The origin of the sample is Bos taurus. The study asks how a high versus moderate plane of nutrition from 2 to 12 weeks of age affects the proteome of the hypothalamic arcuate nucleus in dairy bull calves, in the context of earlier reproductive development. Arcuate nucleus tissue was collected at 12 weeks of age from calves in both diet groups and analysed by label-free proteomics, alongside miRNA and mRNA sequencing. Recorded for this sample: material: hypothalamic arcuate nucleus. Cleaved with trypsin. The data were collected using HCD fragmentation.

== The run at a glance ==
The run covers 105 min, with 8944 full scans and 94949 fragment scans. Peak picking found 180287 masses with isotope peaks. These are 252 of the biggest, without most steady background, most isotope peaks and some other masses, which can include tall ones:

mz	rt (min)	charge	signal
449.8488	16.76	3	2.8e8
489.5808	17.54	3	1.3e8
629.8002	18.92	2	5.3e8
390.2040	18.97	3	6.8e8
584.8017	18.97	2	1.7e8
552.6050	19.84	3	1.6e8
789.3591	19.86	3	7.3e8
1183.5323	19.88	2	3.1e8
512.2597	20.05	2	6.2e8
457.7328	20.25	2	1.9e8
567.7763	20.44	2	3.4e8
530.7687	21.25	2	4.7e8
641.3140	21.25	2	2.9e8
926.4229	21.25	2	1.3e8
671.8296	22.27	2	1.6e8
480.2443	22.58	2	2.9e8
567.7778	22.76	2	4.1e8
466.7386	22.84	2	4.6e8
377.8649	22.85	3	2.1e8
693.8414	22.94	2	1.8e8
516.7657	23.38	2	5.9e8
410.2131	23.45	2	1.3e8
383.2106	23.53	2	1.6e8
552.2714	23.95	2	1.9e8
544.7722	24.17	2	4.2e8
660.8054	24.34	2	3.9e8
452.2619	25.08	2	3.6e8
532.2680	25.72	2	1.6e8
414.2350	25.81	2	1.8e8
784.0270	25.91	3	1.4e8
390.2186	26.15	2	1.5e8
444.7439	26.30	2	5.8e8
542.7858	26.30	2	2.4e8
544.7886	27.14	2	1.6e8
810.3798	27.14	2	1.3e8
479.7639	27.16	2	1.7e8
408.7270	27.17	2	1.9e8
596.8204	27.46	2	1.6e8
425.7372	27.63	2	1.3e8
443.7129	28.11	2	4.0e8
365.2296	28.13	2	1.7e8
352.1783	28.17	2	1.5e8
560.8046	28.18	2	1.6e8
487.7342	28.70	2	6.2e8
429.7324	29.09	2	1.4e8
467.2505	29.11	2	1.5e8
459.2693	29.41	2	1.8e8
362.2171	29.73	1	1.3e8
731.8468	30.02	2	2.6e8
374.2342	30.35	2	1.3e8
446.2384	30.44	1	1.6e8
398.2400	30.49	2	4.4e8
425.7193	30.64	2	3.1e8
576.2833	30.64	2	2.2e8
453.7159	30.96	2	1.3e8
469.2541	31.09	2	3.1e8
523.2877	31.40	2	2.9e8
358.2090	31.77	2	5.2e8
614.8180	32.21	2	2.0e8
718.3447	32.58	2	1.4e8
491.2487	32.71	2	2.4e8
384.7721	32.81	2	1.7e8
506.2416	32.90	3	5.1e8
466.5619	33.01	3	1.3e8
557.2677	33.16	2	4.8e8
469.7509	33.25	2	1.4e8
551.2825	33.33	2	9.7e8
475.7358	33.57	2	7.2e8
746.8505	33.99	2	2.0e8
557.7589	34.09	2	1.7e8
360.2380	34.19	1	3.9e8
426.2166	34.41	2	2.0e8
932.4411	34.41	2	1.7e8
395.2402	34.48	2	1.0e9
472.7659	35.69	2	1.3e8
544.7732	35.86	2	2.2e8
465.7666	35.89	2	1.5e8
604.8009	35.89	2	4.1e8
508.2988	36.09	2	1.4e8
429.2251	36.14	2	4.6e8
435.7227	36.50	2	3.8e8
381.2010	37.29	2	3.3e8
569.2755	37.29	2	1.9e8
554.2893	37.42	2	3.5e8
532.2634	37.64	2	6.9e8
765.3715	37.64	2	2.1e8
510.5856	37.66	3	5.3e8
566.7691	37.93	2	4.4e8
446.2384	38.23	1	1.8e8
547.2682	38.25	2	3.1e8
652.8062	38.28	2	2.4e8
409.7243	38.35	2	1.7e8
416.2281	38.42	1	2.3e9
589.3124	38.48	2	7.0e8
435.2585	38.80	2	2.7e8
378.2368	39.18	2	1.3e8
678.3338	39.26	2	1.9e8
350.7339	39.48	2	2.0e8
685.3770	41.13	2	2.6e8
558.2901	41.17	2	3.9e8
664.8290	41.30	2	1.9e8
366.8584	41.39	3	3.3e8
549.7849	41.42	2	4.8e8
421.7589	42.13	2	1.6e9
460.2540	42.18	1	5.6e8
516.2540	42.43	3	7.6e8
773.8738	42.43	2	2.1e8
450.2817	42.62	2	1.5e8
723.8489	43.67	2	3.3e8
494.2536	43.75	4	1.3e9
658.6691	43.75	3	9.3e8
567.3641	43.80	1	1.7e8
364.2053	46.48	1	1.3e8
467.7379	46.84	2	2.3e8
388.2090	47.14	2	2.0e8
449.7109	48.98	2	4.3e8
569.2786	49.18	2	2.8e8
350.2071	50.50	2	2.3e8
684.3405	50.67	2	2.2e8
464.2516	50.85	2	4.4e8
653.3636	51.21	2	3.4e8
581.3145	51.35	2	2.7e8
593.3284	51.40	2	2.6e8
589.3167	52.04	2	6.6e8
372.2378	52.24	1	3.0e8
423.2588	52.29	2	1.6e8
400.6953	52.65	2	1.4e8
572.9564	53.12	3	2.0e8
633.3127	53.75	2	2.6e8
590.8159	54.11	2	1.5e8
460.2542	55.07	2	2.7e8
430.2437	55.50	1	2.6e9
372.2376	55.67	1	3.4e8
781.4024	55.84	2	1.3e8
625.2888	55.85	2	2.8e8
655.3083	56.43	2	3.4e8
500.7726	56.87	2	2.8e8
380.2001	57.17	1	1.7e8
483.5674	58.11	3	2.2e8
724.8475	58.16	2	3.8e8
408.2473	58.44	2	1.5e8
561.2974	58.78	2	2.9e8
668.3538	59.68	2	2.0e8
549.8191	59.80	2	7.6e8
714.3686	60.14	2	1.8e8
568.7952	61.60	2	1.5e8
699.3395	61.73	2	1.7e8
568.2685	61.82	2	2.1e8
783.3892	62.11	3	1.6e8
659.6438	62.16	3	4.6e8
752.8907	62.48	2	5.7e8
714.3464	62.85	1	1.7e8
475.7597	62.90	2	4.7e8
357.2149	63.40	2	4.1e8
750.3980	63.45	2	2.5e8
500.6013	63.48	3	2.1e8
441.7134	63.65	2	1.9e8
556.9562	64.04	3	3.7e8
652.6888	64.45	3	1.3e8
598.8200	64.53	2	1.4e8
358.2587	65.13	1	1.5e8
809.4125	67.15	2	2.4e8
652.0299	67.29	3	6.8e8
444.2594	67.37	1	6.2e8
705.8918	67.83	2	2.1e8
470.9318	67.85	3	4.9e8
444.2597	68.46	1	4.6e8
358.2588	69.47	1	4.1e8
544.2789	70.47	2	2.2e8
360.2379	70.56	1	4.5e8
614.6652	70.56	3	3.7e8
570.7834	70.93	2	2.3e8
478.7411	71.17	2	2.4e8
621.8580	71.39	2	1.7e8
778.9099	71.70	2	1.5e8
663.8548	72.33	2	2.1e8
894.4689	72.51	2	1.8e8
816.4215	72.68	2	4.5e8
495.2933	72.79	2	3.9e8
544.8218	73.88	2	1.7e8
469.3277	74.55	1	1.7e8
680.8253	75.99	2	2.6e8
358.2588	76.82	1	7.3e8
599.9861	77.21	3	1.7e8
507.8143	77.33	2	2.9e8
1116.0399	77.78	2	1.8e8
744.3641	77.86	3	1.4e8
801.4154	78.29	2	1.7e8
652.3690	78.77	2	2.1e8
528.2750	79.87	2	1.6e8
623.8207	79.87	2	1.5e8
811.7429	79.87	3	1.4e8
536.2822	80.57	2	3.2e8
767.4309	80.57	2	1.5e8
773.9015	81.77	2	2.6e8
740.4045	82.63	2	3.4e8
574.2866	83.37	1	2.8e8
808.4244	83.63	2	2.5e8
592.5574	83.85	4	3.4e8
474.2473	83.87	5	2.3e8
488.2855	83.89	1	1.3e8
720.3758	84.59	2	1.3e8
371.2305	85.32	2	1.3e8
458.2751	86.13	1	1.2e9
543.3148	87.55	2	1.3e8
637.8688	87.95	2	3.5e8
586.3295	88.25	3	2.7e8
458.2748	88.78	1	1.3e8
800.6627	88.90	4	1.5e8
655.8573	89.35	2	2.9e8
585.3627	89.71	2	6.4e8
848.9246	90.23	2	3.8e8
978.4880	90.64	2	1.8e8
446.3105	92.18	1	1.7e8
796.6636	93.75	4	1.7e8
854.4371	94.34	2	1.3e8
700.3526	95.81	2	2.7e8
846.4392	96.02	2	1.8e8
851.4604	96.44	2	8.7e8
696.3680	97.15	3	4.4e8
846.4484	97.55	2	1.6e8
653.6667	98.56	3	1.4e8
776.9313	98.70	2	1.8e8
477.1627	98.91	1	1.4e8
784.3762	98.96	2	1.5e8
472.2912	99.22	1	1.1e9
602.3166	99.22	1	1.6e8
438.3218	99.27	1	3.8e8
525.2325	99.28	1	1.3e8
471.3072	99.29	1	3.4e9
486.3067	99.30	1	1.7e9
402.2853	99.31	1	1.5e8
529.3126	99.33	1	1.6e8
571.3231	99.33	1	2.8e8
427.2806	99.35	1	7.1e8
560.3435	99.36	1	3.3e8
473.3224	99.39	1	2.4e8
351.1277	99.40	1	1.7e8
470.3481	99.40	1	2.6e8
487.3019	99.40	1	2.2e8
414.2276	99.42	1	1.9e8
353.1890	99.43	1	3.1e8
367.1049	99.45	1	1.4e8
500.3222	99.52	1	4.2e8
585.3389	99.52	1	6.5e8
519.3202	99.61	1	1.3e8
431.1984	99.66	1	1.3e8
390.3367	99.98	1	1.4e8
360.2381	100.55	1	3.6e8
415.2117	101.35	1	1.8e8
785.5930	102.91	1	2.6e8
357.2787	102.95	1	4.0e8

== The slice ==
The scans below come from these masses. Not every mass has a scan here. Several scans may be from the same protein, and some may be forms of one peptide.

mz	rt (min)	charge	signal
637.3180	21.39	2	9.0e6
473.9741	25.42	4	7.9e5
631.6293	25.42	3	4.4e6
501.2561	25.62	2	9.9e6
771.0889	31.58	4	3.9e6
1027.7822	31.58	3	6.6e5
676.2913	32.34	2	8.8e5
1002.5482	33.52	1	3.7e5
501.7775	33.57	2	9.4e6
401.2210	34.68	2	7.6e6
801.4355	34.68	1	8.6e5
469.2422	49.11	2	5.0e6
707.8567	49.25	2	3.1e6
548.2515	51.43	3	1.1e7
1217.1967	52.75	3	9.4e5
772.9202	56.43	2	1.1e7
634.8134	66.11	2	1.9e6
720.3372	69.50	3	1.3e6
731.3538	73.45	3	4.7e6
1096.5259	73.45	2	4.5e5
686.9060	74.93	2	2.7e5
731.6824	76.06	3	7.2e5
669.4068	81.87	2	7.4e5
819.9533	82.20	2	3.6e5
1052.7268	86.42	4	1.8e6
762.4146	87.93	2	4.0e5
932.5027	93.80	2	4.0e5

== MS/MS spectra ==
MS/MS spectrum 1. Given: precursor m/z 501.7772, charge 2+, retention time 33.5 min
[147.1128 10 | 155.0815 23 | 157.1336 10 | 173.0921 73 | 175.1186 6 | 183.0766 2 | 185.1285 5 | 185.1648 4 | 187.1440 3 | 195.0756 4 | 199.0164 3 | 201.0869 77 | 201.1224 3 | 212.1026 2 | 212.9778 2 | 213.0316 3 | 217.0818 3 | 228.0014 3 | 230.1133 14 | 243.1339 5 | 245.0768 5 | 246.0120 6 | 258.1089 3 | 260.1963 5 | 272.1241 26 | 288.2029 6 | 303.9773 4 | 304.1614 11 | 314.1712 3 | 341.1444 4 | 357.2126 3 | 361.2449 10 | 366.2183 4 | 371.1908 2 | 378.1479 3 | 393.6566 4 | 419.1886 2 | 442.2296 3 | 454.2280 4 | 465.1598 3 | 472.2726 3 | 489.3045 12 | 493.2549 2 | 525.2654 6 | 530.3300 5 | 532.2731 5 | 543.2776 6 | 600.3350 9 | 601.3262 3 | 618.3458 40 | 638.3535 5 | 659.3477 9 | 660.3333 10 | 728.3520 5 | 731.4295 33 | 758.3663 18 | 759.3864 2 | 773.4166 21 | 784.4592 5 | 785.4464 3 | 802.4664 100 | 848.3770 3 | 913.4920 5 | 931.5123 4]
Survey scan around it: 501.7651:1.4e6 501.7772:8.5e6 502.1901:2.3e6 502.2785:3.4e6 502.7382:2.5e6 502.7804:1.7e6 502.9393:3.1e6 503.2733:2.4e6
What each peak is:
- 147.1128: y1 +K
- 260.1963: y2 +I
- 361.2449: y3 +T
- 489.3045: y4 +Q
- 618.3458: y5 +E
- 731.4295: y6 +L
- 366.2183: y6++
- 802.4664: y7 +A
- 931.5123: y8 +E
- 201.0869: b2 +AE
- 272.1241: b3 +A
- 472.2726: y4-NH3
- 600.3350: y5-H2O
- 357.2126: y6-H2O++
- 784.4592: y7-H2O
- 785.4464: y7-NH3
- 913.4920: y8-H2O
- 183.0766: b2-H2O
- 173.0921: a2
- 157.1336: internal-AL-CO
- 185.1285: internal-AL
- 243.1339: internal-LE
- 258.1089: internal-EQ
- 314.1712: internal-EAL
- 371.1908: internal-LEQ
- 442.2296: internal-ALEQ
Matches:
- AEALEQTIK - 0.99
Likely co-fragmented peptide: TQLQLDER (2+), giving y1 175.1186, b2 230.1133, y2 304.1614, y3 419.1886, y4 532.2731, y5 660.3333, y6 773.4166

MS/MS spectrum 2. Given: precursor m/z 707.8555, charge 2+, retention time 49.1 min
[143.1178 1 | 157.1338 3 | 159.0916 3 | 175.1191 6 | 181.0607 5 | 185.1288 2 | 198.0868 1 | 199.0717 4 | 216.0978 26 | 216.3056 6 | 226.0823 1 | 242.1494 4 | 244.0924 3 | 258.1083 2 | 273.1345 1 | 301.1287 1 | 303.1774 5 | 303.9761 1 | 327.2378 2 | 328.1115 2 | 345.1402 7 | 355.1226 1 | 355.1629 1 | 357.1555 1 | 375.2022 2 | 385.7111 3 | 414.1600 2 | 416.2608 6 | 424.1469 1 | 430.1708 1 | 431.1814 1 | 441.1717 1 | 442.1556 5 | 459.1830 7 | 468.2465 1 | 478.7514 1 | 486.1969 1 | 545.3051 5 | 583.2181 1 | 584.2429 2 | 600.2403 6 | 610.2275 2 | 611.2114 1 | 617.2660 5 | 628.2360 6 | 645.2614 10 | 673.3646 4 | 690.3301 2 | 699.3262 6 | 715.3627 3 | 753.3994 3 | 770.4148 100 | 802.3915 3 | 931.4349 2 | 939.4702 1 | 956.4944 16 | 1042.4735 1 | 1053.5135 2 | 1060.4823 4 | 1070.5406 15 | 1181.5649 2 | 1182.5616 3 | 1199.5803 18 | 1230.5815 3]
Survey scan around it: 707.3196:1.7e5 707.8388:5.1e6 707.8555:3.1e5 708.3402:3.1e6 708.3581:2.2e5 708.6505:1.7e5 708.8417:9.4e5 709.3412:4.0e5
What each peak is:
- 715.3627: y6
- 802.3915: y7 +S
- 931.4349: y8 +E
- 1060.4823: y9 +E
- 1230.5815: y11 +GL
- 185.1288: b2 +AL
- 242.1494: b3 +G
- 1042.4735: y9-H2O
- 157.1338: a2
Matches:
- ALGLEESPVQEDK - 0.90
Likely co-fragmented peptide: SQENWPQELQR (2+), giving y1 175.1191, b2 216.0978, y2 303.1774, b3 345.1402, y3 416.2608, b4 459.1830, y4 545.3051, b5 645.2614, y5 673.3646, y6 770.4148, y7 956.4944, y8 1070.5406, y9 1199.5803

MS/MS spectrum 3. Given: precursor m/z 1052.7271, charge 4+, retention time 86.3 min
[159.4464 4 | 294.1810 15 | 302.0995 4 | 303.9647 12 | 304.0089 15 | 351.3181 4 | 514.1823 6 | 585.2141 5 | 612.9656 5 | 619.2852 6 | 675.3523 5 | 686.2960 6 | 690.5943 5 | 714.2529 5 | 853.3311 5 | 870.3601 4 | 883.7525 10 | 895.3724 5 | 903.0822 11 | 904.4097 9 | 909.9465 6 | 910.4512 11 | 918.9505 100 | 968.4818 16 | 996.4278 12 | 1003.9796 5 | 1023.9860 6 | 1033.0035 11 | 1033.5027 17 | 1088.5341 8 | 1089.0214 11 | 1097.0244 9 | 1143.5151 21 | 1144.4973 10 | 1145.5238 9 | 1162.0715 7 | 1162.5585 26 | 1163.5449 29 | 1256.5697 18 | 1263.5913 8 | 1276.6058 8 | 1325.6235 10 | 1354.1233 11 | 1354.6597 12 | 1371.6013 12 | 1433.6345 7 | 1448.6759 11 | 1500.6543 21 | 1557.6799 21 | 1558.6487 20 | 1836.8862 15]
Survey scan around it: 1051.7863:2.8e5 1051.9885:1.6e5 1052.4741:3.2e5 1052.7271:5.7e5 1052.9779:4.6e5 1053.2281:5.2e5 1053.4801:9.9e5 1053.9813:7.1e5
What each peak is:
- 294.1810: y2 +FK
- 1162.5585: y10
- 1263.5913: y11 +T
- 1836.8862: y16
- 918.9505: y16++
- 612.9656: y16+++
- 968.4818: y17++ +V
- 1033.0035: y18++ +E
- 1097.0244: y19++ +Q
- 1276.6058: y22++ +DDE
- 883.7525: y23+++ +P
- 895.3724: b7
- 996.4278: b8 +T
- 1143.5151: b9 +F
- 1256.5697: b10 +L
- 1371.6013: b11 +D
- 686.2960: b11++
- 1500.6543: b12 +E
- 1557.6799: b13 +G
- 1145.5238: y10-NH3
- 909.9465: y16-H2O++
- 910.4512: y16-NH3++
- 1023.9860: y18-H2O++
- 1088.5341: y19-NH3++
- 302.0995: internal-DEG
- 585.2141: internal-PDDEQ
- 714.2529: internal-PDDEQE
- 1033.5027: y18++ 13C
Matches:
- YTEERESTFLDEGPDDEQEVPPLEHTPQSPWASDFK isolated at M+2 - 0.90

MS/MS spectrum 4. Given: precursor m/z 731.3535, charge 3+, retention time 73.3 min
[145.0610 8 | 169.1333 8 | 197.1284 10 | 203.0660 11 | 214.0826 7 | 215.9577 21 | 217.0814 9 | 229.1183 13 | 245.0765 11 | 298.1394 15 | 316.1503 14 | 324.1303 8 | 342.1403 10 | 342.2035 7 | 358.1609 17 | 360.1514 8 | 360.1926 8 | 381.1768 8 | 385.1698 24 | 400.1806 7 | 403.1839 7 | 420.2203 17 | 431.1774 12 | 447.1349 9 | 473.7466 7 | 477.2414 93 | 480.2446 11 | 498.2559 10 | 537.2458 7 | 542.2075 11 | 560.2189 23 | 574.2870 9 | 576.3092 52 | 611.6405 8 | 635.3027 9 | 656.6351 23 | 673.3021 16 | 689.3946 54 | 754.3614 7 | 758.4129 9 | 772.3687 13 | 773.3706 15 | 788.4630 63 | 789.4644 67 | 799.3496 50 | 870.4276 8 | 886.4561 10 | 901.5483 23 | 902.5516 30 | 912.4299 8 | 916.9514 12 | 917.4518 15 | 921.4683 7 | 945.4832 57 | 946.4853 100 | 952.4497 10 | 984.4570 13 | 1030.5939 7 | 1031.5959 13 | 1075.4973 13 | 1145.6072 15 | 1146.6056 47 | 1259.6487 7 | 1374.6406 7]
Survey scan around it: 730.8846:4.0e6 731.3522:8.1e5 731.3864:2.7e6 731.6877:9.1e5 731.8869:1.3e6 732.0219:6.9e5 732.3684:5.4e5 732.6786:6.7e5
What each peak is:
- 799.3496: y7
- 400.1806: y7++
- 912.4299: y8 +I
- 1075.4973: y9 +Y
- 1374.6406: y12 +DLA
- 916.9514: y16++
- 145.0610: b2 +GS
- 360.1514: b5 +SGA
- 214.0826: b3-H2O
- 342.1403: b5-H2O
- 917.4518: y16++ 13C
Matches:
- GSSGAPVYVDLAYIPNHC(cam)SGK - 0.90
Likely co-fragmented peptide: SDIDEIVLVGGSTR (2+), giving b2 203.0660, b3 316.1503, y4 420.2203, b4 431.1774, y5 477.2414, b5 560.2189, y6 576.3092, b6 673.3021, y7 689.3946, b7 772.3687, y8 788.4630, y9 901.5483, y10 1030.5939, y11 1145.6072

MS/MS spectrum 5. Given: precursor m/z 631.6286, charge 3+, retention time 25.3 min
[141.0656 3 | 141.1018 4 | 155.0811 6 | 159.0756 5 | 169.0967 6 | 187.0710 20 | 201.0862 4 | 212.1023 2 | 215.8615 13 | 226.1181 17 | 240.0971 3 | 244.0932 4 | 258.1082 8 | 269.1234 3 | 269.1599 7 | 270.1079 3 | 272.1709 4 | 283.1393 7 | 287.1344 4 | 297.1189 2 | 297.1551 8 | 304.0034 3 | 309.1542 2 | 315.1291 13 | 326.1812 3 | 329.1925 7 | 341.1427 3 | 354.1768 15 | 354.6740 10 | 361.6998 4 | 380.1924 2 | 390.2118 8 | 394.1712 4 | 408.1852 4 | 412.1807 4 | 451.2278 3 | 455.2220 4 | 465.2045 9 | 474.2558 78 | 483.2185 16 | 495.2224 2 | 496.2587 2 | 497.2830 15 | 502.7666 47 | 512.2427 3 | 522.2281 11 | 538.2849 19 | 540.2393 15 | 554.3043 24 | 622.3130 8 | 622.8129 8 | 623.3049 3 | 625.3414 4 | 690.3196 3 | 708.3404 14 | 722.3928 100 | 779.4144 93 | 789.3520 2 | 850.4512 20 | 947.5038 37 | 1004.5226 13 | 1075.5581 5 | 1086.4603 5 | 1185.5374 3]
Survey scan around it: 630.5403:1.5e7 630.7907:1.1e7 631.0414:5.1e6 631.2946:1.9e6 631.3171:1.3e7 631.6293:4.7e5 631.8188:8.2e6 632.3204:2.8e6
What each peak is:
- 272.1709: y2 +PR
- 496.2587: y4 +HS
- 708.3404: y6 +PD
- 354.6740: y6++
- 201.0862: b2 +AE
- 1086.4603: b10
- 1185.5374: b11 +V
Matches:
- AEEEREGEVGVPDHSPR - 0.90
Likely co-fragmented peptide: GEAGPAGPAGPAGPR (2+), giving b2 187.0710, b3 258.1082, b4 315.1291, y3 329.1925, b5 412.1807, b6 483.2185, y5 497.2830, b7 540.2393, y6 554.3043, y7 625.3414, y8 722.3928, y9 779.4144, y10 850.4512, y11 947.5038, y12 1004.5226, y13 1075.5581

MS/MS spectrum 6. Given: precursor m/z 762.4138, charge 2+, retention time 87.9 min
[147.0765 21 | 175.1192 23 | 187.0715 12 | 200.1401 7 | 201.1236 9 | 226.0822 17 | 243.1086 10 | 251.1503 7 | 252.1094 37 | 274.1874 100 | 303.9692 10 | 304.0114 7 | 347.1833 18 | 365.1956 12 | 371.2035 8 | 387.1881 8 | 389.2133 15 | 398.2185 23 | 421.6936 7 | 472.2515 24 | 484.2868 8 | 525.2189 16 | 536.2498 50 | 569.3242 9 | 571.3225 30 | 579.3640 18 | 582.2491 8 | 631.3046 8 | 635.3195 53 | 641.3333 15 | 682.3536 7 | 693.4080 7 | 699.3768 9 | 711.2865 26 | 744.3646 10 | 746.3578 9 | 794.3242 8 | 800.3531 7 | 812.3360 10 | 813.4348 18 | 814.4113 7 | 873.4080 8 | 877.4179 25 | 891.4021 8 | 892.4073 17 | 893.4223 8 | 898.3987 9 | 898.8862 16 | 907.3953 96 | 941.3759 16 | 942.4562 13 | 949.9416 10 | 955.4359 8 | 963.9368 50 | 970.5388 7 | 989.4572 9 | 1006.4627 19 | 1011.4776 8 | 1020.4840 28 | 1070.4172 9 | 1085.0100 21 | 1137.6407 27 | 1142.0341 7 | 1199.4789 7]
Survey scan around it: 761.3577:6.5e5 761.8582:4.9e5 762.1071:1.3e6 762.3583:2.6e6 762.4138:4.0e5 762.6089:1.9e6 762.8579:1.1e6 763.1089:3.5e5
What each peak is:
- 175.1192: y1 +R
- 579.3640: y5
- 693.4080: y6 +N
- 1137.6407: y10
- 569.3242: y10++
- 187.0715: b2 +GE
- 387.1881: b4 +LS
Matches:
- GELSPSFLNPPLPR - 0.90

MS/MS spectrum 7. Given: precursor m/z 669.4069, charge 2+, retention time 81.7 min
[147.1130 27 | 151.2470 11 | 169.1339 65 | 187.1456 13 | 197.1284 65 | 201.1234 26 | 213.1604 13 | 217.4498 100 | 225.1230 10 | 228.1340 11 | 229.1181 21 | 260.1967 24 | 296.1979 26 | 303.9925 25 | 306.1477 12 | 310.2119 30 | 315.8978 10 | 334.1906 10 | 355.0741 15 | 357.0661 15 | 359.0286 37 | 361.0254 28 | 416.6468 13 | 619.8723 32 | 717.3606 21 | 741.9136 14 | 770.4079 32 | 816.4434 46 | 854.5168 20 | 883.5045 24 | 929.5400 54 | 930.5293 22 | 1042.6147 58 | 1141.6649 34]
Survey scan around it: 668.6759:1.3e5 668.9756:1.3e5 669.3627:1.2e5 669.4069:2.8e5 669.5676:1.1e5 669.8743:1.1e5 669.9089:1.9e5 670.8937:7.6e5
What each peak is:
- 147.1130: y1 +K
- 260.1967: y2 +I
- 816.4434: y7
- 1042.6147: y9 +LL
- 619.8723: y11++ +PV
- 197.1284: b2 +VP
- 296.1979: b3 +V
- 169.1339: a2
- 213.1604: internal-VL
- 310.2119: internal-PVL
Matches:
- VPVLLEEQGIIK - 0.99

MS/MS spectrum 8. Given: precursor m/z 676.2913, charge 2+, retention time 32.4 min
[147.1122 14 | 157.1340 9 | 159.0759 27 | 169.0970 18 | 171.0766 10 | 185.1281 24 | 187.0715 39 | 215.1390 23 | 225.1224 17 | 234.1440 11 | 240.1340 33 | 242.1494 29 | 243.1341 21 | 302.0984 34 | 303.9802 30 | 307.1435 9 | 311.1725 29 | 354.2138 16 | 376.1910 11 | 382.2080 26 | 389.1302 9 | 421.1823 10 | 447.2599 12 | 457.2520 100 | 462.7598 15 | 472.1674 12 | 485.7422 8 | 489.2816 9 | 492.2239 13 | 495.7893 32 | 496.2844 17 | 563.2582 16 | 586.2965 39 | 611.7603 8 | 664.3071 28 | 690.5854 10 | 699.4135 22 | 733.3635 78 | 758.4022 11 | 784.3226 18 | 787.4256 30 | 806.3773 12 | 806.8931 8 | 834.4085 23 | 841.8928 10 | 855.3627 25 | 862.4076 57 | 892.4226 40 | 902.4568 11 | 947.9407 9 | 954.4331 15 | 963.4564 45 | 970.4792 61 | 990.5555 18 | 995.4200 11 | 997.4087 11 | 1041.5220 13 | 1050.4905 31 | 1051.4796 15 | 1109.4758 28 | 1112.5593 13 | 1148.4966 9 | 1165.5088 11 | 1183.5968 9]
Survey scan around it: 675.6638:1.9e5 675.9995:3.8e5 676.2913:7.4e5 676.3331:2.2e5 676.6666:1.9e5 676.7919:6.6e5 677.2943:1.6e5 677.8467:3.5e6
What each peak is:
- 457.2520: y4
- 586.2965: y5 +E
- 733.3635: y6 +F
- 862.4076: y7 +E
- 963.4564: y8 +T
- 1050.4905: y9 +S
- 1165.5088: y10 +D
- 187.0715: b2 +DA
- 302.0984: b3 +D
- 389.1302: b4 +S
- 1148.4966: y10-NH3
- 472.1674: b5-H2O
- 159.0759: a2
Matches:
- DADSTEFEPNAR - 0.99

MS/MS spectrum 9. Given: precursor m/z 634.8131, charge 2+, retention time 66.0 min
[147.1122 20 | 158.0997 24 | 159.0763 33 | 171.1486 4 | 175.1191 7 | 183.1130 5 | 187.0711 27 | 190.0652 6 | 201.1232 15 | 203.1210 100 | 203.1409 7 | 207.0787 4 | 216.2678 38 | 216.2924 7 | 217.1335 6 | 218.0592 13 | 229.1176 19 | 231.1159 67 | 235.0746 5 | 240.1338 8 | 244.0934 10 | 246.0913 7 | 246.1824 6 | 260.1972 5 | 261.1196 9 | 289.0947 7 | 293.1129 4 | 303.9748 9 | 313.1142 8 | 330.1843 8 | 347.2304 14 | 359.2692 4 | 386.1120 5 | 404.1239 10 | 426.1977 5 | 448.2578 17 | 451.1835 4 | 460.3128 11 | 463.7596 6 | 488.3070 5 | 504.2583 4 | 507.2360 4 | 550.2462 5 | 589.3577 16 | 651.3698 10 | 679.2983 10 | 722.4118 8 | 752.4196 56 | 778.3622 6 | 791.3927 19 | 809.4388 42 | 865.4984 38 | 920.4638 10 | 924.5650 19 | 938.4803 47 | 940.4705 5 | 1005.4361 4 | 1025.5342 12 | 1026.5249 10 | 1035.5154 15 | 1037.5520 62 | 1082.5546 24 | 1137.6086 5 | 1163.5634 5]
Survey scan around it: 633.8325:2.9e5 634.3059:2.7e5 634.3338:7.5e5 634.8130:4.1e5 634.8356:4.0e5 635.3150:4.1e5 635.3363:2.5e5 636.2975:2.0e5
What each peak is:
- 147.1122: y1 +K
- 246.1824: y2 +V
- 347.2304: y3 +T
- 460.3128: y4 +L
- 589.3577: y5 +E
- 752.4196: y6 +Y
- 865.4984: y7 +L
- 1025.5342: y8 +C(cam)
- 1082.5546: y9 +G
- 187.0711: b2 +DA
- 244.0934: b3 +G
- 404.1239: b4 +C(cam)
- 386.1120: b4-H2O
- 1005.4361: b9-H2O
- 159.0763: a2
- 289.0947: internal-AGC(cam)
Matches:
- DAGC(cam)LYELTVK - 0.99
Likely co-fragmented peptide: MVVESAYEVIK (2+), giving b2 231.1159, y2 260.1972, b3 330.1843, y4 488.3070, y5 651.3698, y6 722.4118, y7 809.4388, y8 938.4803, y9 1037.5520

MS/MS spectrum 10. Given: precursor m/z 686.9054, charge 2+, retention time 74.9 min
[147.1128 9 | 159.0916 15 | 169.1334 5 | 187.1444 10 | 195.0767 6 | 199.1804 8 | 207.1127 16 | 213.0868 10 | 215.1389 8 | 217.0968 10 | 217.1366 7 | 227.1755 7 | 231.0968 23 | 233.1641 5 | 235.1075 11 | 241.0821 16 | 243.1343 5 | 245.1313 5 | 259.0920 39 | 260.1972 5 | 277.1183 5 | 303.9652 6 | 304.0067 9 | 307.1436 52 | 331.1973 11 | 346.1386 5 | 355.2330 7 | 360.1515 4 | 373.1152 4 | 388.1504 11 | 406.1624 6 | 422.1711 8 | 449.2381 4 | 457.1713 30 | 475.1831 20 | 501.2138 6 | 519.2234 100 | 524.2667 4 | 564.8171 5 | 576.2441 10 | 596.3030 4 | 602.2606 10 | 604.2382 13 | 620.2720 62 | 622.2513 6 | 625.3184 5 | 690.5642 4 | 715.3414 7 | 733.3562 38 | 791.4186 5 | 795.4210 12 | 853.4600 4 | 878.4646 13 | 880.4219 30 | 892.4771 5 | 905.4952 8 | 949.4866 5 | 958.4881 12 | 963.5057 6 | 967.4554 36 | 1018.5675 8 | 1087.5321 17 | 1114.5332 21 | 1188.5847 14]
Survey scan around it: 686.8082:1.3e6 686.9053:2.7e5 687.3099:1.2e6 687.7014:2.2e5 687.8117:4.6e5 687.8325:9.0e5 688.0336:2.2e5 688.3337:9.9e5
What each peak is:
- 147.1128: y1 +K
- 260.1972: y2 +I
- 905.4952: y8
- 227.1755: b2 +LL
- 355.2330: b3 +Q
- 564.8171: y10-H2O++
- 199.1804: a2
Matches:
- LLQLTSQSIEIK - 0.90
Likely co-fragmented peptide: EEFSFLTPDC(cam)K (2+), giving b2 259.0920, y2 307.1436, b3 406.1624, y3 422.1711, y4 519.2234, y5 620.2720, y6 733.3562, y7 880.4219, y8 967.4554

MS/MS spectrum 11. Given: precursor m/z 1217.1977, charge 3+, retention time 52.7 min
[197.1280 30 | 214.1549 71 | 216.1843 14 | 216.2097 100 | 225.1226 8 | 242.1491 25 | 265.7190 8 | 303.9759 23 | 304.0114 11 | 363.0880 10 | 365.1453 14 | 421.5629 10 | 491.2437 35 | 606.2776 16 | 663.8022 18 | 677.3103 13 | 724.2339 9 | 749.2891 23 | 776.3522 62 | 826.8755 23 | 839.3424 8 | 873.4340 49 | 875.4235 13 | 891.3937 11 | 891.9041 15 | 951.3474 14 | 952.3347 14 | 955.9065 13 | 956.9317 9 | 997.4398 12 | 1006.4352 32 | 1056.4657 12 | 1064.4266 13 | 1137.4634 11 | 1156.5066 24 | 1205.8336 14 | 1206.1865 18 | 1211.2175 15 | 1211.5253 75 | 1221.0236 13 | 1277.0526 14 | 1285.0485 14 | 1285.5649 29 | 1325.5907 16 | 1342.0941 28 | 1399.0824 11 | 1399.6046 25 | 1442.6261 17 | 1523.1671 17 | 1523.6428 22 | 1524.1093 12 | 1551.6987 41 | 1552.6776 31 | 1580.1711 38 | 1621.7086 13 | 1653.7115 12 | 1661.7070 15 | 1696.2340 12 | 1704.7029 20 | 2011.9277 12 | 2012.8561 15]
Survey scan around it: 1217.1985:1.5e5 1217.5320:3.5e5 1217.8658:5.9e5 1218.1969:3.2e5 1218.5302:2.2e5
What each peak is:
- 491.2437: y4
- 677.3103: y6 +AD
- 873.4340: y8 +PV
- 1325.5907: y12
- 1551.6987: y14 +PE
- 776.3522: y14++
- 826.8755: y15++ +T
- 891.3937: y16++ +E
- 955.9065: y17++ +E
- 1006.4352: y18++ +T
- 1156.5066: y21++ +SNV
- 1285.0485: y23++ +EQ
- 1442.6261: y26++ +SDL
- 1704.7029: y30++
- 242.1491: b2 +QI
- 606.2776: b5 +SYN
- 1580.1711: b28++
- 997.4398: y18-H2O++
- 1696.2340: y30-NH3++
- 225.1226: b2-NH3
- 749.2891: b6-NH3
- 951.3474: b8-NH3
- 1064.4266: b9-NH3
- 1621.7086: b14-NH3
- 214.1549: a2
- 1211.5253: precursor-NH3+++
- 197.1280: internal-PV
- 365.1453: internal-SYN
Matches:
- QISYNC(cam)SDLEQSNVTEETPEGEEHPVADTENK - 0.90

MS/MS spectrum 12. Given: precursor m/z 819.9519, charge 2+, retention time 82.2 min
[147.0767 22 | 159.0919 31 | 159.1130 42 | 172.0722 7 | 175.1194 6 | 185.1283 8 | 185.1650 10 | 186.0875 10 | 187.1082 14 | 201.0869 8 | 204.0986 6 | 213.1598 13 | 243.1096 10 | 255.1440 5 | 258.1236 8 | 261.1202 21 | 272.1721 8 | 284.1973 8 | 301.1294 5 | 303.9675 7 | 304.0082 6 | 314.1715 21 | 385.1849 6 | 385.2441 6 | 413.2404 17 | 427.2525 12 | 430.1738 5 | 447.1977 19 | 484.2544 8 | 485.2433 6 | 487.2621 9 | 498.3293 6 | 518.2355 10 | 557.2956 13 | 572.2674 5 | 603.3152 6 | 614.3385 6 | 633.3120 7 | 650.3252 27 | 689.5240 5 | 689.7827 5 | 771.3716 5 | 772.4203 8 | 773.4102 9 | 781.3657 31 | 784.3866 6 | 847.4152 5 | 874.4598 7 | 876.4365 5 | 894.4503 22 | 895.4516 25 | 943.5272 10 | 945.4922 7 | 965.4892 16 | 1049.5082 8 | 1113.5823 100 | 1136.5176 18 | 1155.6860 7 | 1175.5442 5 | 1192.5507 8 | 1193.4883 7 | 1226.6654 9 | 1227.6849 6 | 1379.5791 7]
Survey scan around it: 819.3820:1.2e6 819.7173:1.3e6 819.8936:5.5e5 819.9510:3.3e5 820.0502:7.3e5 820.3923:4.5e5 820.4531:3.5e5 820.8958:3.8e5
What each peak is:
- 175.1194: y1 +R
- 633.3120: y5
- 874.4598: y7 +QL
- 945.4922: y8 +A
- 1113.5823: y10 +PA
- 557.2956: y10++
- 1226.6654: y11 +L
- 213.1598: b2 +VL
- 284.1973: b3 +A
- 413.2404: b4 +E
- 185.1650: a2
- 385.2441: a4
- 314.1715: internal-LAE
- 427.2525: internal-LAEL
Matches:
- VLAELPAAQLVQAC(cam)R - 0.99

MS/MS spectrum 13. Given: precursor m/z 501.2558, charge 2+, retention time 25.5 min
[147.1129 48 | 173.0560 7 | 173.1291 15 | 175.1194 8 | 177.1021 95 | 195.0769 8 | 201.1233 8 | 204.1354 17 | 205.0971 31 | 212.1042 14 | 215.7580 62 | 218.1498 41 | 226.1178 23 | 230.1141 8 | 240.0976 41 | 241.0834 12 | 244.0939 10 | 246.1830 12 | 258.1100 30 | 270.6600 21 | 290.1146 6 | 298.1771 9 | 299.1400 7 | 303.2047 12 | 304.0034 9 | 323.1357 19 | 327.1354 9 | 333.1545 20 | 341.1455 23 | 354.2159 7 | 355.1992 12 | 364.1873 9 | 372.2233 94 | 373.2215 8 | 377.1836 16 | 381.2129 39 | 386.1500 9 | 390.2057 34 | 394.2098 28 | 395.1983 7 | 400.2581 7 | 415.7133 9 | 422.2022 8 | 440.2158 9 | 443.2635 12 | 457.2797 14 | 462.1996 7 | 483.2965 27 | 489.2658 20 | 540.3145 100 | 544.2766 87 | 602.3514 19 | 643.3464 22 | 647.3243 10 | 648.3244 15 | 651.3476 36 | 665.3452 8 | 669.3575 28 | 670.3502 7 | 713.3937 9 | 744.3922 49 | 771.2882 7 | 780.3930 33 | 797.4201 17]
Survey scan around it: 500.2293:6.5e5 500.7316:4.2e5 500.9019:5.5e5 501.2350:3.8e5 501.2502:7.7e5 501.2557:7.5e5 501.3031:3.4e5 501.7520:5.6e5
What each peak is:
- 147.1129: y1 +K
- 372.2233: y3 +PQ
- 443.2635: y4 +A
- 540.3145: y5 +P
- 270.6600: y5++
- 669.3575: y6 +E
- 797.4201: y7 +Q
- 205.0971: b2 +GF
- 333.1545: b3 +Q
- 462.1996: b4 +E
- 354.2159: y3-H2O
- 355.1992: y3-NH3
- 651.3476: y6-H2O
- 780.3930: y7-NH3
- 390.2057: y7-H2O++
- 177.1021: a2
- 226.1178: internal-PQ
- 230.1141: internal-QE-CO
- 240.0976: internal-QE-H2O
- 258.1100: internal-QE
- 394.2098: internal-PAPQ
Matches:
- GFQEPAPQK - 0.99

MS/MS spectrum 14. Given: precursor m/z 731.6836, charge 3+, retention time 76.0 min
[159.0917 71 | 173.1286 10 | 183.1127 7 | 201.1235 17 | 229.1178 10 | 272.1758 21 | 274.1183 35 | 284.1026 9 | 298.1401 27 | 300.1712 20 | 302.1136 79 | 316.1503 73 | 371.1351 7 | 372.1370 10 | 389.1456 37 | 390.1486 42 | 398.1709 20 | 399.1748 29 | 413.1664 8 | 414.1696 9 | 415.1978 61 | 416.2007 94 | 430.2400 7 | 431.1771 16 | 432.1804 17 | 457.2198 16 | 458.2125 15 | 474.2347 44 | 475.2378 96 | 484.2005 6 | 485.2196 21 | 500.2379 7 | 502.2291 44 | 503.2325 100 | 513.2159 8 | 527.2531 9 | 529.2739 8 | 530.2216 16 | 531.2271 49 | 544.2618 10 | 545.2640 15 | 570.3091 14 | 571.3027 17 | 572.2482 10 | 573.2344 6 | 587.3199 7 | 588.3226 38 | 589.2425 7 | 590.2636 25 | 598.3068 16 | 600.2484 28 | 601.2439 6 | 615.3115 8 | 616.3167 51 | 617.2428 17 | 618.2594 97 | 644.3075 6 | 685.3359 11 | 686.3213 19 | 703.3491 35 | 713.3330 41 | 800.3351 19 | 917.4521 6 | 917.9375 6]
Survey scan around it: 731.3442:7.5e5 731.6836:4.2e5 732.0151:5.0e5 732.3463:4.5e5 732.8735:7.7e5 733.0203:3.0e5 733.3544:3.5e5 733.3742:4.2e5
What each peak is: -
Matches: not identified

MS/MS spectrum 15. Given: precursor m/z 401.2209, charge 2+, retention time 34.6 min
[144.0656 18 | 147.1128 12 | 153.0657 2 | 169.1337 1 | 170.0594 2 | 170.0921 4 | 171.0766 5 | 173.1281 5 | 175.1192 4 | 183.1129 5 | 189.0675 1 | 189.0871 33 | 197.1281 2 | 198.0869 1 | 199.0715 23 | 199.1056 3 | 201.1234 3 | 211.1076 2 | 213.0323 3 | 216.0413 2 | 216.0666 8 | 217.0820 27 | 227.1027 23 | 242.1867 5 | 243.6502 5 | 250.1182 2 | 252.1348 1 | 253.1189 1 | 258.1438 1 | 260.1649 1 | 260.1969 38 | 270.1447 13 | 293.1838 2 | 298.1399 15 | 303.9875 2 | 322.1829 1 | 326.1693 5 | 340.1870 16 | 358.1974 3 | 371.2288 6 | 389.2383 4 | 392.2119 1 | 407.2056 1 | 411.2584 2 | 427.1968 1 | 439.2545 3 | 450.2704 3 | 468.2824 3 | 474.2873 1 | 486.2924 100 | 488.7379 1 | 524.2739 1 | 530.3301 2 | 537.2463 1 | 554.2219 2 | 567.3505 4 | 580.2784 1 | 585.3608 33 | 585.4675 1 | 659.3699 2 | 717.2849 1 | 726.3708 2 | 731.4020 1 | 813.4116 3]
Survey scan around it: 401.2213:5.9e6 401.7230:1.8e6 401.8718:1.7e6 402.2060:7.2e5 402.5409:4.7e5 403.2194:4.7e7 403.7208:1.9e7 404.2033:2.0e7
What each peak is:
- 147.1128: y1 +K
- 260.1969: y2 +L
- 389.2383: y3 +E
- 486.2924: y4 +P
- 243.6502: y4++
- 585.3608: y5 +V
- 293.1838: y5++
- 217.0820: b2 +DT
- 242.1867: y2-H2O
- 371.2288: y3-H2O
- 468.2824: y4-H2O
- 567.3505: y5-H2O
- 199.0715: b2-H2O
- 298.1399: b3-H2O
- 189.0871: a2
- 392.2119: precursor-H2O++
- 169.1337: internal-VP-CO
- 173.1281: internal-TV-CO
- 183.1129: internal-TV-H2O
- 197.1281: internal-VP
- 199.1056: internal-PE-CO
- 201.1234: internal-TV
- 227.1027: internal-PE
- 326.1693: internal-VPE
- 340.1870: internal-PEL
- 439.2545: internal-VPEL
Matches:
- DTVPELK - 0.99

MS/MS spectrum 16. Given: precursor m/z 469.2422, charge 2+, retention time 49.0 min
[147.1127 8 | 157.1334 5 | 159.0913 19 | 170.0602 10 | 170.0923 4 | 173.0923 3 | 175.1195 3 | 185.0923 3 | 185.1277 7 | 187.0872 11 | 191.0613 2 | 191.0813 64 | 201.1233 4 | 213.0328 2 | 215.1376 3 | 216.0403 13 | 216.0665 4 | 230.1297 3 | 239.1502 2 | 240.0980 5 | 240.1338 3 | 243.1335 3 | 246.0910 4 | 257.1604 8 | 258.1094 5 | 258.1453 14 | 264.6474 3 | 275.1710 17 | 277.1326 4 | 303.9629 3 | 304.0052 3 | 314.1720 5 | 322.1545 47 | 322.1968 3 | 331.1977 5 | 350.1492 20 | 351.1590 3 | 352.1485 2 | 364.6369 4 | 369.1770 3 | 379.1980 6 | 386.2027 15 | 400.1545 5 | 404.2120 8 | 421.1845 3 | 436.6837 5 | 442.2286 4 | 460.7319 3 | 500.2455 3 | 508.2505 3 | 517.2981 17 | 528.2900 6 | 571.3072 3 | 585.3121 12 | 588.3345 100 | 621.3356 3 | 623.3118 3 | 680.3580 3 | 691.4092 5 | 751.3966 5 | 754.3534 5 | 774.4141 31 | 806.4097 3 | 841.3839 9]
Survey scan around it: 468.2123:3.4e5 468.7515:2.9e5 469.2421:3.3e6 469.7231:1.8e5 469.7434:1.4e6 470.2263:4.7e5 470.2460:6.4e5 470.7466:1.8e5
What each peak is:
- 147.1127: y1 +K
- 275.1710: y2 +Q
- 404.2120: y3 +E
- 517.2981: y4 +L
- 588.3345: y5 +A
- 774.4141: y6 +W
- 350.1492: b2 +YW
- 421.1845: b3 +A
- 257.1604: y2-H2O
- 258.1453: y2-NH3
- 386.2027: y3-H2O
- 571.3072: y5-NH3
- 379.1980: y6-NH3++
- 322.1545: a2
- 460.7319: precursor-NH3++
- 157.1334: internal-AL-CO
- 185.1277: internal-AL
- 215.1376: internal-LE-CO
- 240.0980: internal-EQ-H2O
- 243.1335: internal-LE
- 258.1094: internal-EQ
- 314.1720: internal-ALE
- 442.2286: internal-ALEQ
- 159.0913: Imm-W
Matches:
- YWALEQK - 0.99

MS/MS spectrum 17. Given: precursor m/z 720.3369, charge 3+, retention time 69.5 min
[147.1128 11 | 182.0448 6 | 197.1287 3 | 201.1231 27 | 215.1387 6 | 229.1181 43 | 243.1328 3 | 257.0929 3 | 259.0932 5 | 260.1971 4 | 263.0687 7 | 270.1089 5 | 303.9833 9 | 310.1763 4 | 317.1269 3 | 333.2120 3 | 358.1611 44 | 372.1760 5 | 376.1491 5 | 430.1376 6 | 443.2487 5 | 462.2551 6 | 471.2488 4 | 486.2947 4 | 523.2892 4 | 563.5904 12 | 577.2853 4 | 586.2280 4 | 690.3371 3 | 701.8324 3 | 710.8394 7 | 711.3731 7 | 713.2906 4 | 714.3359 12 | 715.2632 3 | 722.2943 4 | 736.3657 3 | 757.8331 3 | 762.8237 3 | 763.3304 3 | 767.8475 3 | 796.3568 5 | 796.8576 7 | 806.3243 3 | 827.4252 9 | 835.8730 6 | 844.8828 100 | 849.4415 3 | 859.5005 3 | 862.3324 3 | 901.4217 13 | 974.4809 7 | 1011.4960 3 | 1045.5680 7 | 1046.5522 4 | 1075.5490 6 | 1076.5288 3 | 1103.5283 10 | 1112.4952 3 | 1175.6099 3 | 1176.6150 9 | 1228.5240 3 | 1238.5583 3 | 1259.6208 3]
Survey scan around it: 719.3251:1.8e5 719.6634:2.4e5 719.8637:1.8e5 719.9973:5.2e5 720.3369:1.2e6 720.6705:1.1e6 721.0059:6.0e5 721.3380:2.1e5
What each peak is:
- 147.1128: y1 +K
- 333.2120: y3 +SV
- 462.2551: y4 +E
- 577.2853: y5 +D
- 714.3359: y6 +H
- 827.4252: y7 +I
- 974.4809: y8 +F
- 1103.5283: y9 +E
- 1259.6208: y11 +GV
- 767.8475: y13++ +DC(cam)
- 796.3568: y14++ +G
- 844.8828: y15++ +P
- 901.4217: y16++ +L
- 229.1181: b2 +VE
- 358.1611: b3 +E
- 471.2488: b4 +L
- 835.8730: y15-H2O++
- 201.1231: a2
- 443.2487: a4
- 215.1387: internal-EL-CO
- 243.1328: internal-EL
- 259.0932: internal-EE
- 270.1089: internal-PGD
- 317.1269: internal-C(cam)GV
- 372.1760: internal-EEL
- 430.1376: internal-PGDC(cam)
- 586.2280: internal-PGDC(cam)GV
- 796.8576: y14++ 13C
Matches:
- VEELPGDC(cam)GVEFIHDESVK - 0.99

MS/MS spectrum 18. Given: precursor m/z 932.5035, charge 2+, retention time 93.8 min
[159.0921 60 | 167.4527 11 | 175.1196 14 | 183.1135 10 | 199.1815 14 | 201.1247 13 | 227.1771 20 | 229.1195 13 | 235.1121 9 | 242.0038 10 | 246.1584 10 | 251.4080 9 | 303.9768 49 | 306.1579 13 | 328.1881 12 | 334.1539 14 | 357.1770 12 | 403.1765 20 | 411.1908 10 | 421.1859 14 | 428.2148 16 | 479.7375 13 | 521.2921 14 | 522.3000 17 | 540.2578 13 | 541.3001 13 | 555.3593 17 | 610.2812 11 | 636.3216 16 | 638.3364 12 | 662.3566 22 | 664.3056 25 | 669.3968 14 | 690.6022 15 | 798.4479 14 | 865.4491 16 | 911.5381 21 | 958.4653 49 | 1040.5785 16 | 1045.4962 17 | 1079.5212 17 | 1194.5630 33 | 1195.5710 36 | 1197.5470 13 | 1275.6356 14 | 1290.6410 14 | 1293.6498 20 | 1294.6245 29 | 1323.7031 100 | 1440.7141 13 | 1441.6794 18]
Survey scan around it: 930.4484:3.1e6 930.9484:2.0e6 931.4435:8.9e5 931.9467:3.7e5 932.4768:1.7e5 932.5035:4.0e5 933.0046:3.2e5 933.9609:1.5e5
What each peak is:
- 175.1196: y1 +R
- 246.1584: y2 +A
- 555.3593: y5 +PVL
- 669.3968: y6 +N
- 798.4479: y7 +E
- 911.5381: y8 +L
- 1040.5785: y9 +E
- 1323.7031: y11 +PW
- 662.3566: y11++
- 227.1771: b2 +IL
- 541.3001: b5 +ANE
- 199.1815: a2
- 357.1770: internal-LEN
- 428.2148: internal-LANE
- 159.0921: Imm-W
Matches:
- ILANEPWELENPVLAR - 0.99

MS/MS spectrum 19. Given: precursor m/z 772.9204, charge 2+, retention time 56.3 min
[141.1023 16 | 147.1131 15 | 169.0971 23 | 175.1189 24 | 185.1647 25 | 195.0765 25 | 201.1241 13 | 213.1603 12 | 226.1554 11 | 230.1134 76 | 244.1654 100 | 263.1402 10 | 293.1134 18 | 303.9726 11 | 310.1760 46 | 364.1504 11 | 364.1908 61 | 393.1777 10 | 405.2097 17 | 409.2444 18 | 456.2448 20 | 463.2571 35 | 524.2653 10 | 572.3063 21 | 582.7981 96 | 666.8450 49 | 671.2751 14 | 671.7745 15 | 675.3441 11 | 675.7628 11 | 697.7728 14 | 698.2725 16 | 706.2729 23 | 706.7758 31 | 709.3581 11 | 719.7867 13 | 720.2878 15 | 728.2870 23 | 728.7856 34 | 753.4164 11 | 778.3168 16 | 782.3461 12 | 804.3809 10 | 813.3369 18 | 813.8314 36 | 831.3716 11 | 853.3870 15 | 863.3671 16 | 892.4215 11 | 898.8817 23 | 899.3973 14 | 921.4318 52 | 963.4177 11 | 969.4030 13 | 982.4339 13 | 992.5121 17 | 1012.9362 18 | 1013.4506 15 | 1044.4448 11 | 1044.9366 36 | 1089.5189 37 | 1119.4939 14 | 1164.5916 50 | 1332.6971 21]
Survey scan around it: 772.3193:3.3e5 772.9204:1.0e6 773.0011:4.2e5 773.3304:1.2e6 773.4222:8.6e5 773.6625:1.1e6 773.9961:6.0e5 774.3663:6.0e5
What each peak is:
- 147.1131: y1 +K
- 244.1654: y2 +P
- 456.2448: y4 +PD
- 753.4164: y7 +SPI
- 1164.5916: y11
- 582.7981: y11++
- 666.8450: y13++ +PA
- 213.1603: b2 +VL
- 226.1554: y2-H2O
- 992.5121: y9-H2O
- 185.1647: a2
Matches:
- VLPAPGQESPIPDPK - 0.90

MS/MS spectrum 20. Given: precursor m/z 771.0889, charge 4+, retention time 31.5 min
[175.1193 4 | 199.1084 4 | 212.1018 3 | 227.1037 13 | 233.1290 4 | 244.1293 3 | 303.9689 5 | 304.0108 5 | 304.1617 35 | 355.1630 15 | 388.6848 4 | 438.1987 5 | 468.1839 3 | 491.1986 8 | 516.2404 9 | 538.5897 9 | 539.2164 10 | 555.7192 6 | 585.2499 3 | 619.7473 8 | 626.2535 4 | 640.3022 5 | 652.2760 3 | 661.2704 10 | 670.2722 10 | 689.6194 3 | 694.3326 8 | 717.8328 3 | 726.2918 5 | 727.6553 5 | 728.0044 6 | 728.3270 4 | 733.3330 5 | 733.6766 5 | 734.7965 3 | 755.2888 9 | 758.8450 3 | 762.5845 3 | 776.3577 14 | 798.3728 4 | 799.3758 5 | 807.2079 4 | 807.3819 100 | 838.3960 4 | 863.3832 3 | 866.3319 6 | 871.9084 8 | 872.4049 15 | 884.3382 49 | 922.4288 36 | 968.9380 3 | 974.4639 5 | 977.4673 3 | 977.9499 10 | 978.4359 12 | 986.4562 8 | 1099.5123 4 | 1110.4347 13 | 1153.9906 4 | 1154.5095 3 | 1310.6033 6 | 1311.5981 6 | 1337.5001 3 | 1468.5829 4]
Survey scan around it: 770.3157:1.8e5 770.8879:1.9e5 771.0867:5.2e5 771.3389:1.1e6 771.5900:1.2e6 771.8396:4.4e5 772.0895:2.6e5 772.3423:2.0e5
What each peak is:
- 175.1193: y1 +R
- 304.1617: y2 +E
- 516.2404: y4 +PD
- 776.3577: y6 +PY
- 388.6848: y6++
- 974.4639: y8 +PT
- 694.3326: y11++ +QRE
- 758.8450: y12++ +E
- 807.3819: y13++ +P
- 538.5897: y13+++
- 871.9084: y14++ +E
- 922.4288: y15++ +T
- 986.4562: y16++ +Q
- 1099.5123: y18++ +PE
- 733.3330: y18+++
- 468.1839: b5
- 539.2164: b6 +A
- 626.2535: b7 +S
- 755.2888: b8 +E
- 884.3382: b9 +E
- 491.1986: b10++ +P
- 1110.4347: b11 +E
- 555.7192: b11++
- 619.7473: b12++ +Q
- 670.2722: b13++ +T
- 1468.5829: b14 +E
- 734.7965: b14++
- 798.3728: y13-H2O++
- 863.3832: y14-NH3++
- 977.9499: y16-NH3++
- 866.3319: b9-H2O
- 661.2704: b13-H2O++
- 726.2918: b14-NH3++
- 199.1084: internal-PT
- 227.1037: internal-EP
- 355.1630: internal-PEQ
- 585.2499: internal-PEQTE
- 640.3022: internal-PEQRE
- 872.4049: y14++ 13C
Matches:
- AGDSHASEEPEQTEPEQREPTPYPDER - 0.99

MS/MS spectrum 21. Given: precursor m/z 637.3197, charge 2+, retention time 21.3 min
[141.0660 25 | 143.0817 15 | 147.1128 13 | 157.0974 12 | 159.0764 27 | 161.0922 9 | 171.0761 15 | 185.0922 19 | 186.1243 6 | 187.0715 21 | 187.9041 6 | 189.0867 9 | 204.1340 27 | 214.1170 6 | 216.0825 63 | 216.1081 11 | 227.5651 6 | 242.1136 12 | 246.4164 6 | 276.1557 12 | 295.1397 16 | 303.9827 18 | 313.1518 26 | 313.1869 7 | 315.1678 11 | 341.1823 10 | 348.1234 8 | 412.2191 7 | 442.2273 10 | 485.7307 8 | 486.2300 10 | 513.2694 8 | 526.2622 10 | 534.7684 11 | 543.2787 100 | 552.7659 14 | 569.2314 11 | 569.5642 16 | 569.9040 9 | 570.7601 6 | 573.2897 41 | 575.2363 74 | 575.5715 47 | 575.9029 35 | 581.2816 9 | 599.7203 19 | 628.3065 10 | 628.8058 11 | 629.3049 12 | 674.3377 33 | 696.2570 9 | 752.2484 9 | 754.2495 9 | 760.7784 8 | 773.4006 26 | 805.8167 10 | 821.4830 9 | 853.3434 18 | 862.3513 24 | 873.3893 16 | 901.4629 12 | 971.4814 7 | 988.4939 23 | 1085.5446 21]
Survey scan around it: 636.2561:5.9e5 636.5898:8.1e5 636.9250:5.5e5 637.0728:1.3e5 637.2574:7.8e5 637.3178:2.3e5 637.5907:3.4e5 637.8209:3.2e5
What each peak is:
- 147.1128: y1 +K
- 276.1557: y2 +E
- 573.2897: y5 +PAE
- 674.3377: y6 +T
- 773.4006: y7 +V
- 901.4629: y8 +Q
- 988.4939: y9 +S
- 1085.5446: y10 +P
- 543.2787: y10++
- 189.0867: b2 +ST
- 442.2273: y8-H2O++
- 534.7684: y10-NH3++
- 171.0761: b2-H2O
- 161.0922: a2
- 628.3065: precursor-H2O++
- 628.8058: precursor-NH3++
- 295.1397: internal-PSQ-H2O
- 313.1518: internal-PSQ
- 315.1678: internal-SQV
- 412.2191: internal-PSQV
- 513.2694: internal-PSQVT
- 629.3049: precursor-NH3++ 13C
Matches:
- STPSQVTPAEEK - 0.99

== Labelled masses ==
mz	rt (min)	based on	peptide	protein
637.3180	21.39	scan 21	STPSQVTPAEEK	MAP1A
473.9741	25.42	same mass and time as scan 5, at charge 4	AEEEREGEVGVPDHSPR	MAP1A
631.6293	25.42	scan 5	AEEEREGEVGVPDHSPR	MAP1A
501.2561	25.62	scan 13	GFQEPAPQK	MAP1A
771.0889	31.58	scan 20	AGDSHASEEPEQTEPEQREPTPYPDER	MAP1A
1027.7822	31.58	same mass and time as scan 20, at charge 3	AGDSHASEEPEQTEPEQREPTPYPDER	MAP1A
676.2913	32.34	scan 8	DADSTEFEPNAR	CTPS2
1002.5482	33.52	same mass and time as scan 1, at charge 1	AEALEQTIK	MAP1A
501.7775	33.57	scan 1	AEALEQTIK	MAP1A
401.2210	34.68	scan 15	DTVPELK	MAP1A
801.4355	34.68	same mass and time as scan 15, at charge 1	DTVPELK	MAP1A
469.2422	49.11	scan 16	YWALEQK	MAP1A
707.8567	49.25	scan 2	ALGLEESPVQEDK	MAP1A
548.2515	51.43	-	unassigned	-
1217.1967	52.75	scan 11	QISYNC(cam)SDLEQSNVTEETPEGEEHPVADTENK	SERBP1
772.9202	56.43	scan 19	VLPAPGQESPIPDPK	MAP1A
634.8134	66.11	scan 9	DAGC(cam)LYELTVK	FBXO2
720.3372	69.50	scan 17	VEELPGDC(cam)GVEFIHDESVK	FBXO2
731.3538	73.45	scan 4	GSSGAPVYVDLAYIPNHC(cam)SGK	MAP1A
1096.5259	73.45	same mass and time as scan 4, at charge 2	GSSGAPVYVDLAYIPNHC(cam)SGK	MAP1A
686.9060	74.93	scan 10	LLQLTSQSIEIK	PLD5
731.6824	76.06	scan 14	unassigned	-
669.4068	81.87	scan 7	VPVLLEEQGIIK	CTPS2
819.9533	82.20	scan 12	VLAELPAAQLVQAC(cam)R	FBXO2
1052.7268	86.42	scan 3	YTEERESTFLDEGPDDEQEVPPLEHTPQSPWASDFK isolated at M+2	MAP1A
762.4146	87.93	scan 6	GELSPSFLNPPLPR	MAP1A
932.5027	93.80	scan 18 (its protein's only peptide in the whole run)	ILANEPWELENPVLAR	MAGED4 (rests on one peptide)

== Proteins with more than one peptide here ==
- Scans 1, 2, 3, 4, 5, 6, 13, 15, 16, 19, 20 and 21: 12 peptides of Microtubule associated protein 1A (MAP1A, A0A3Q1M9Z4). These scans cover residues 1826-1832, 1872-1887, 1946-1958, 2044-2088, 2133-2147, 2235-2251, 2258-2284, 2765-2778, 2968-2979 and 3004-3024 of its 3122 residues.
- Scans 7 and 8: 2 peptides of CTP synthase 2 (CTPS2, Q1RMS2). These scans cover residues 253-264 and 418-429 of its 586 residues.
- Scans 9, 12 and 17: 3 peptides of F-box only protein 2 (FBXO2, Q17QK6). These scans cover residues 59-73, 149-167 and 213-223 of its 297 residues.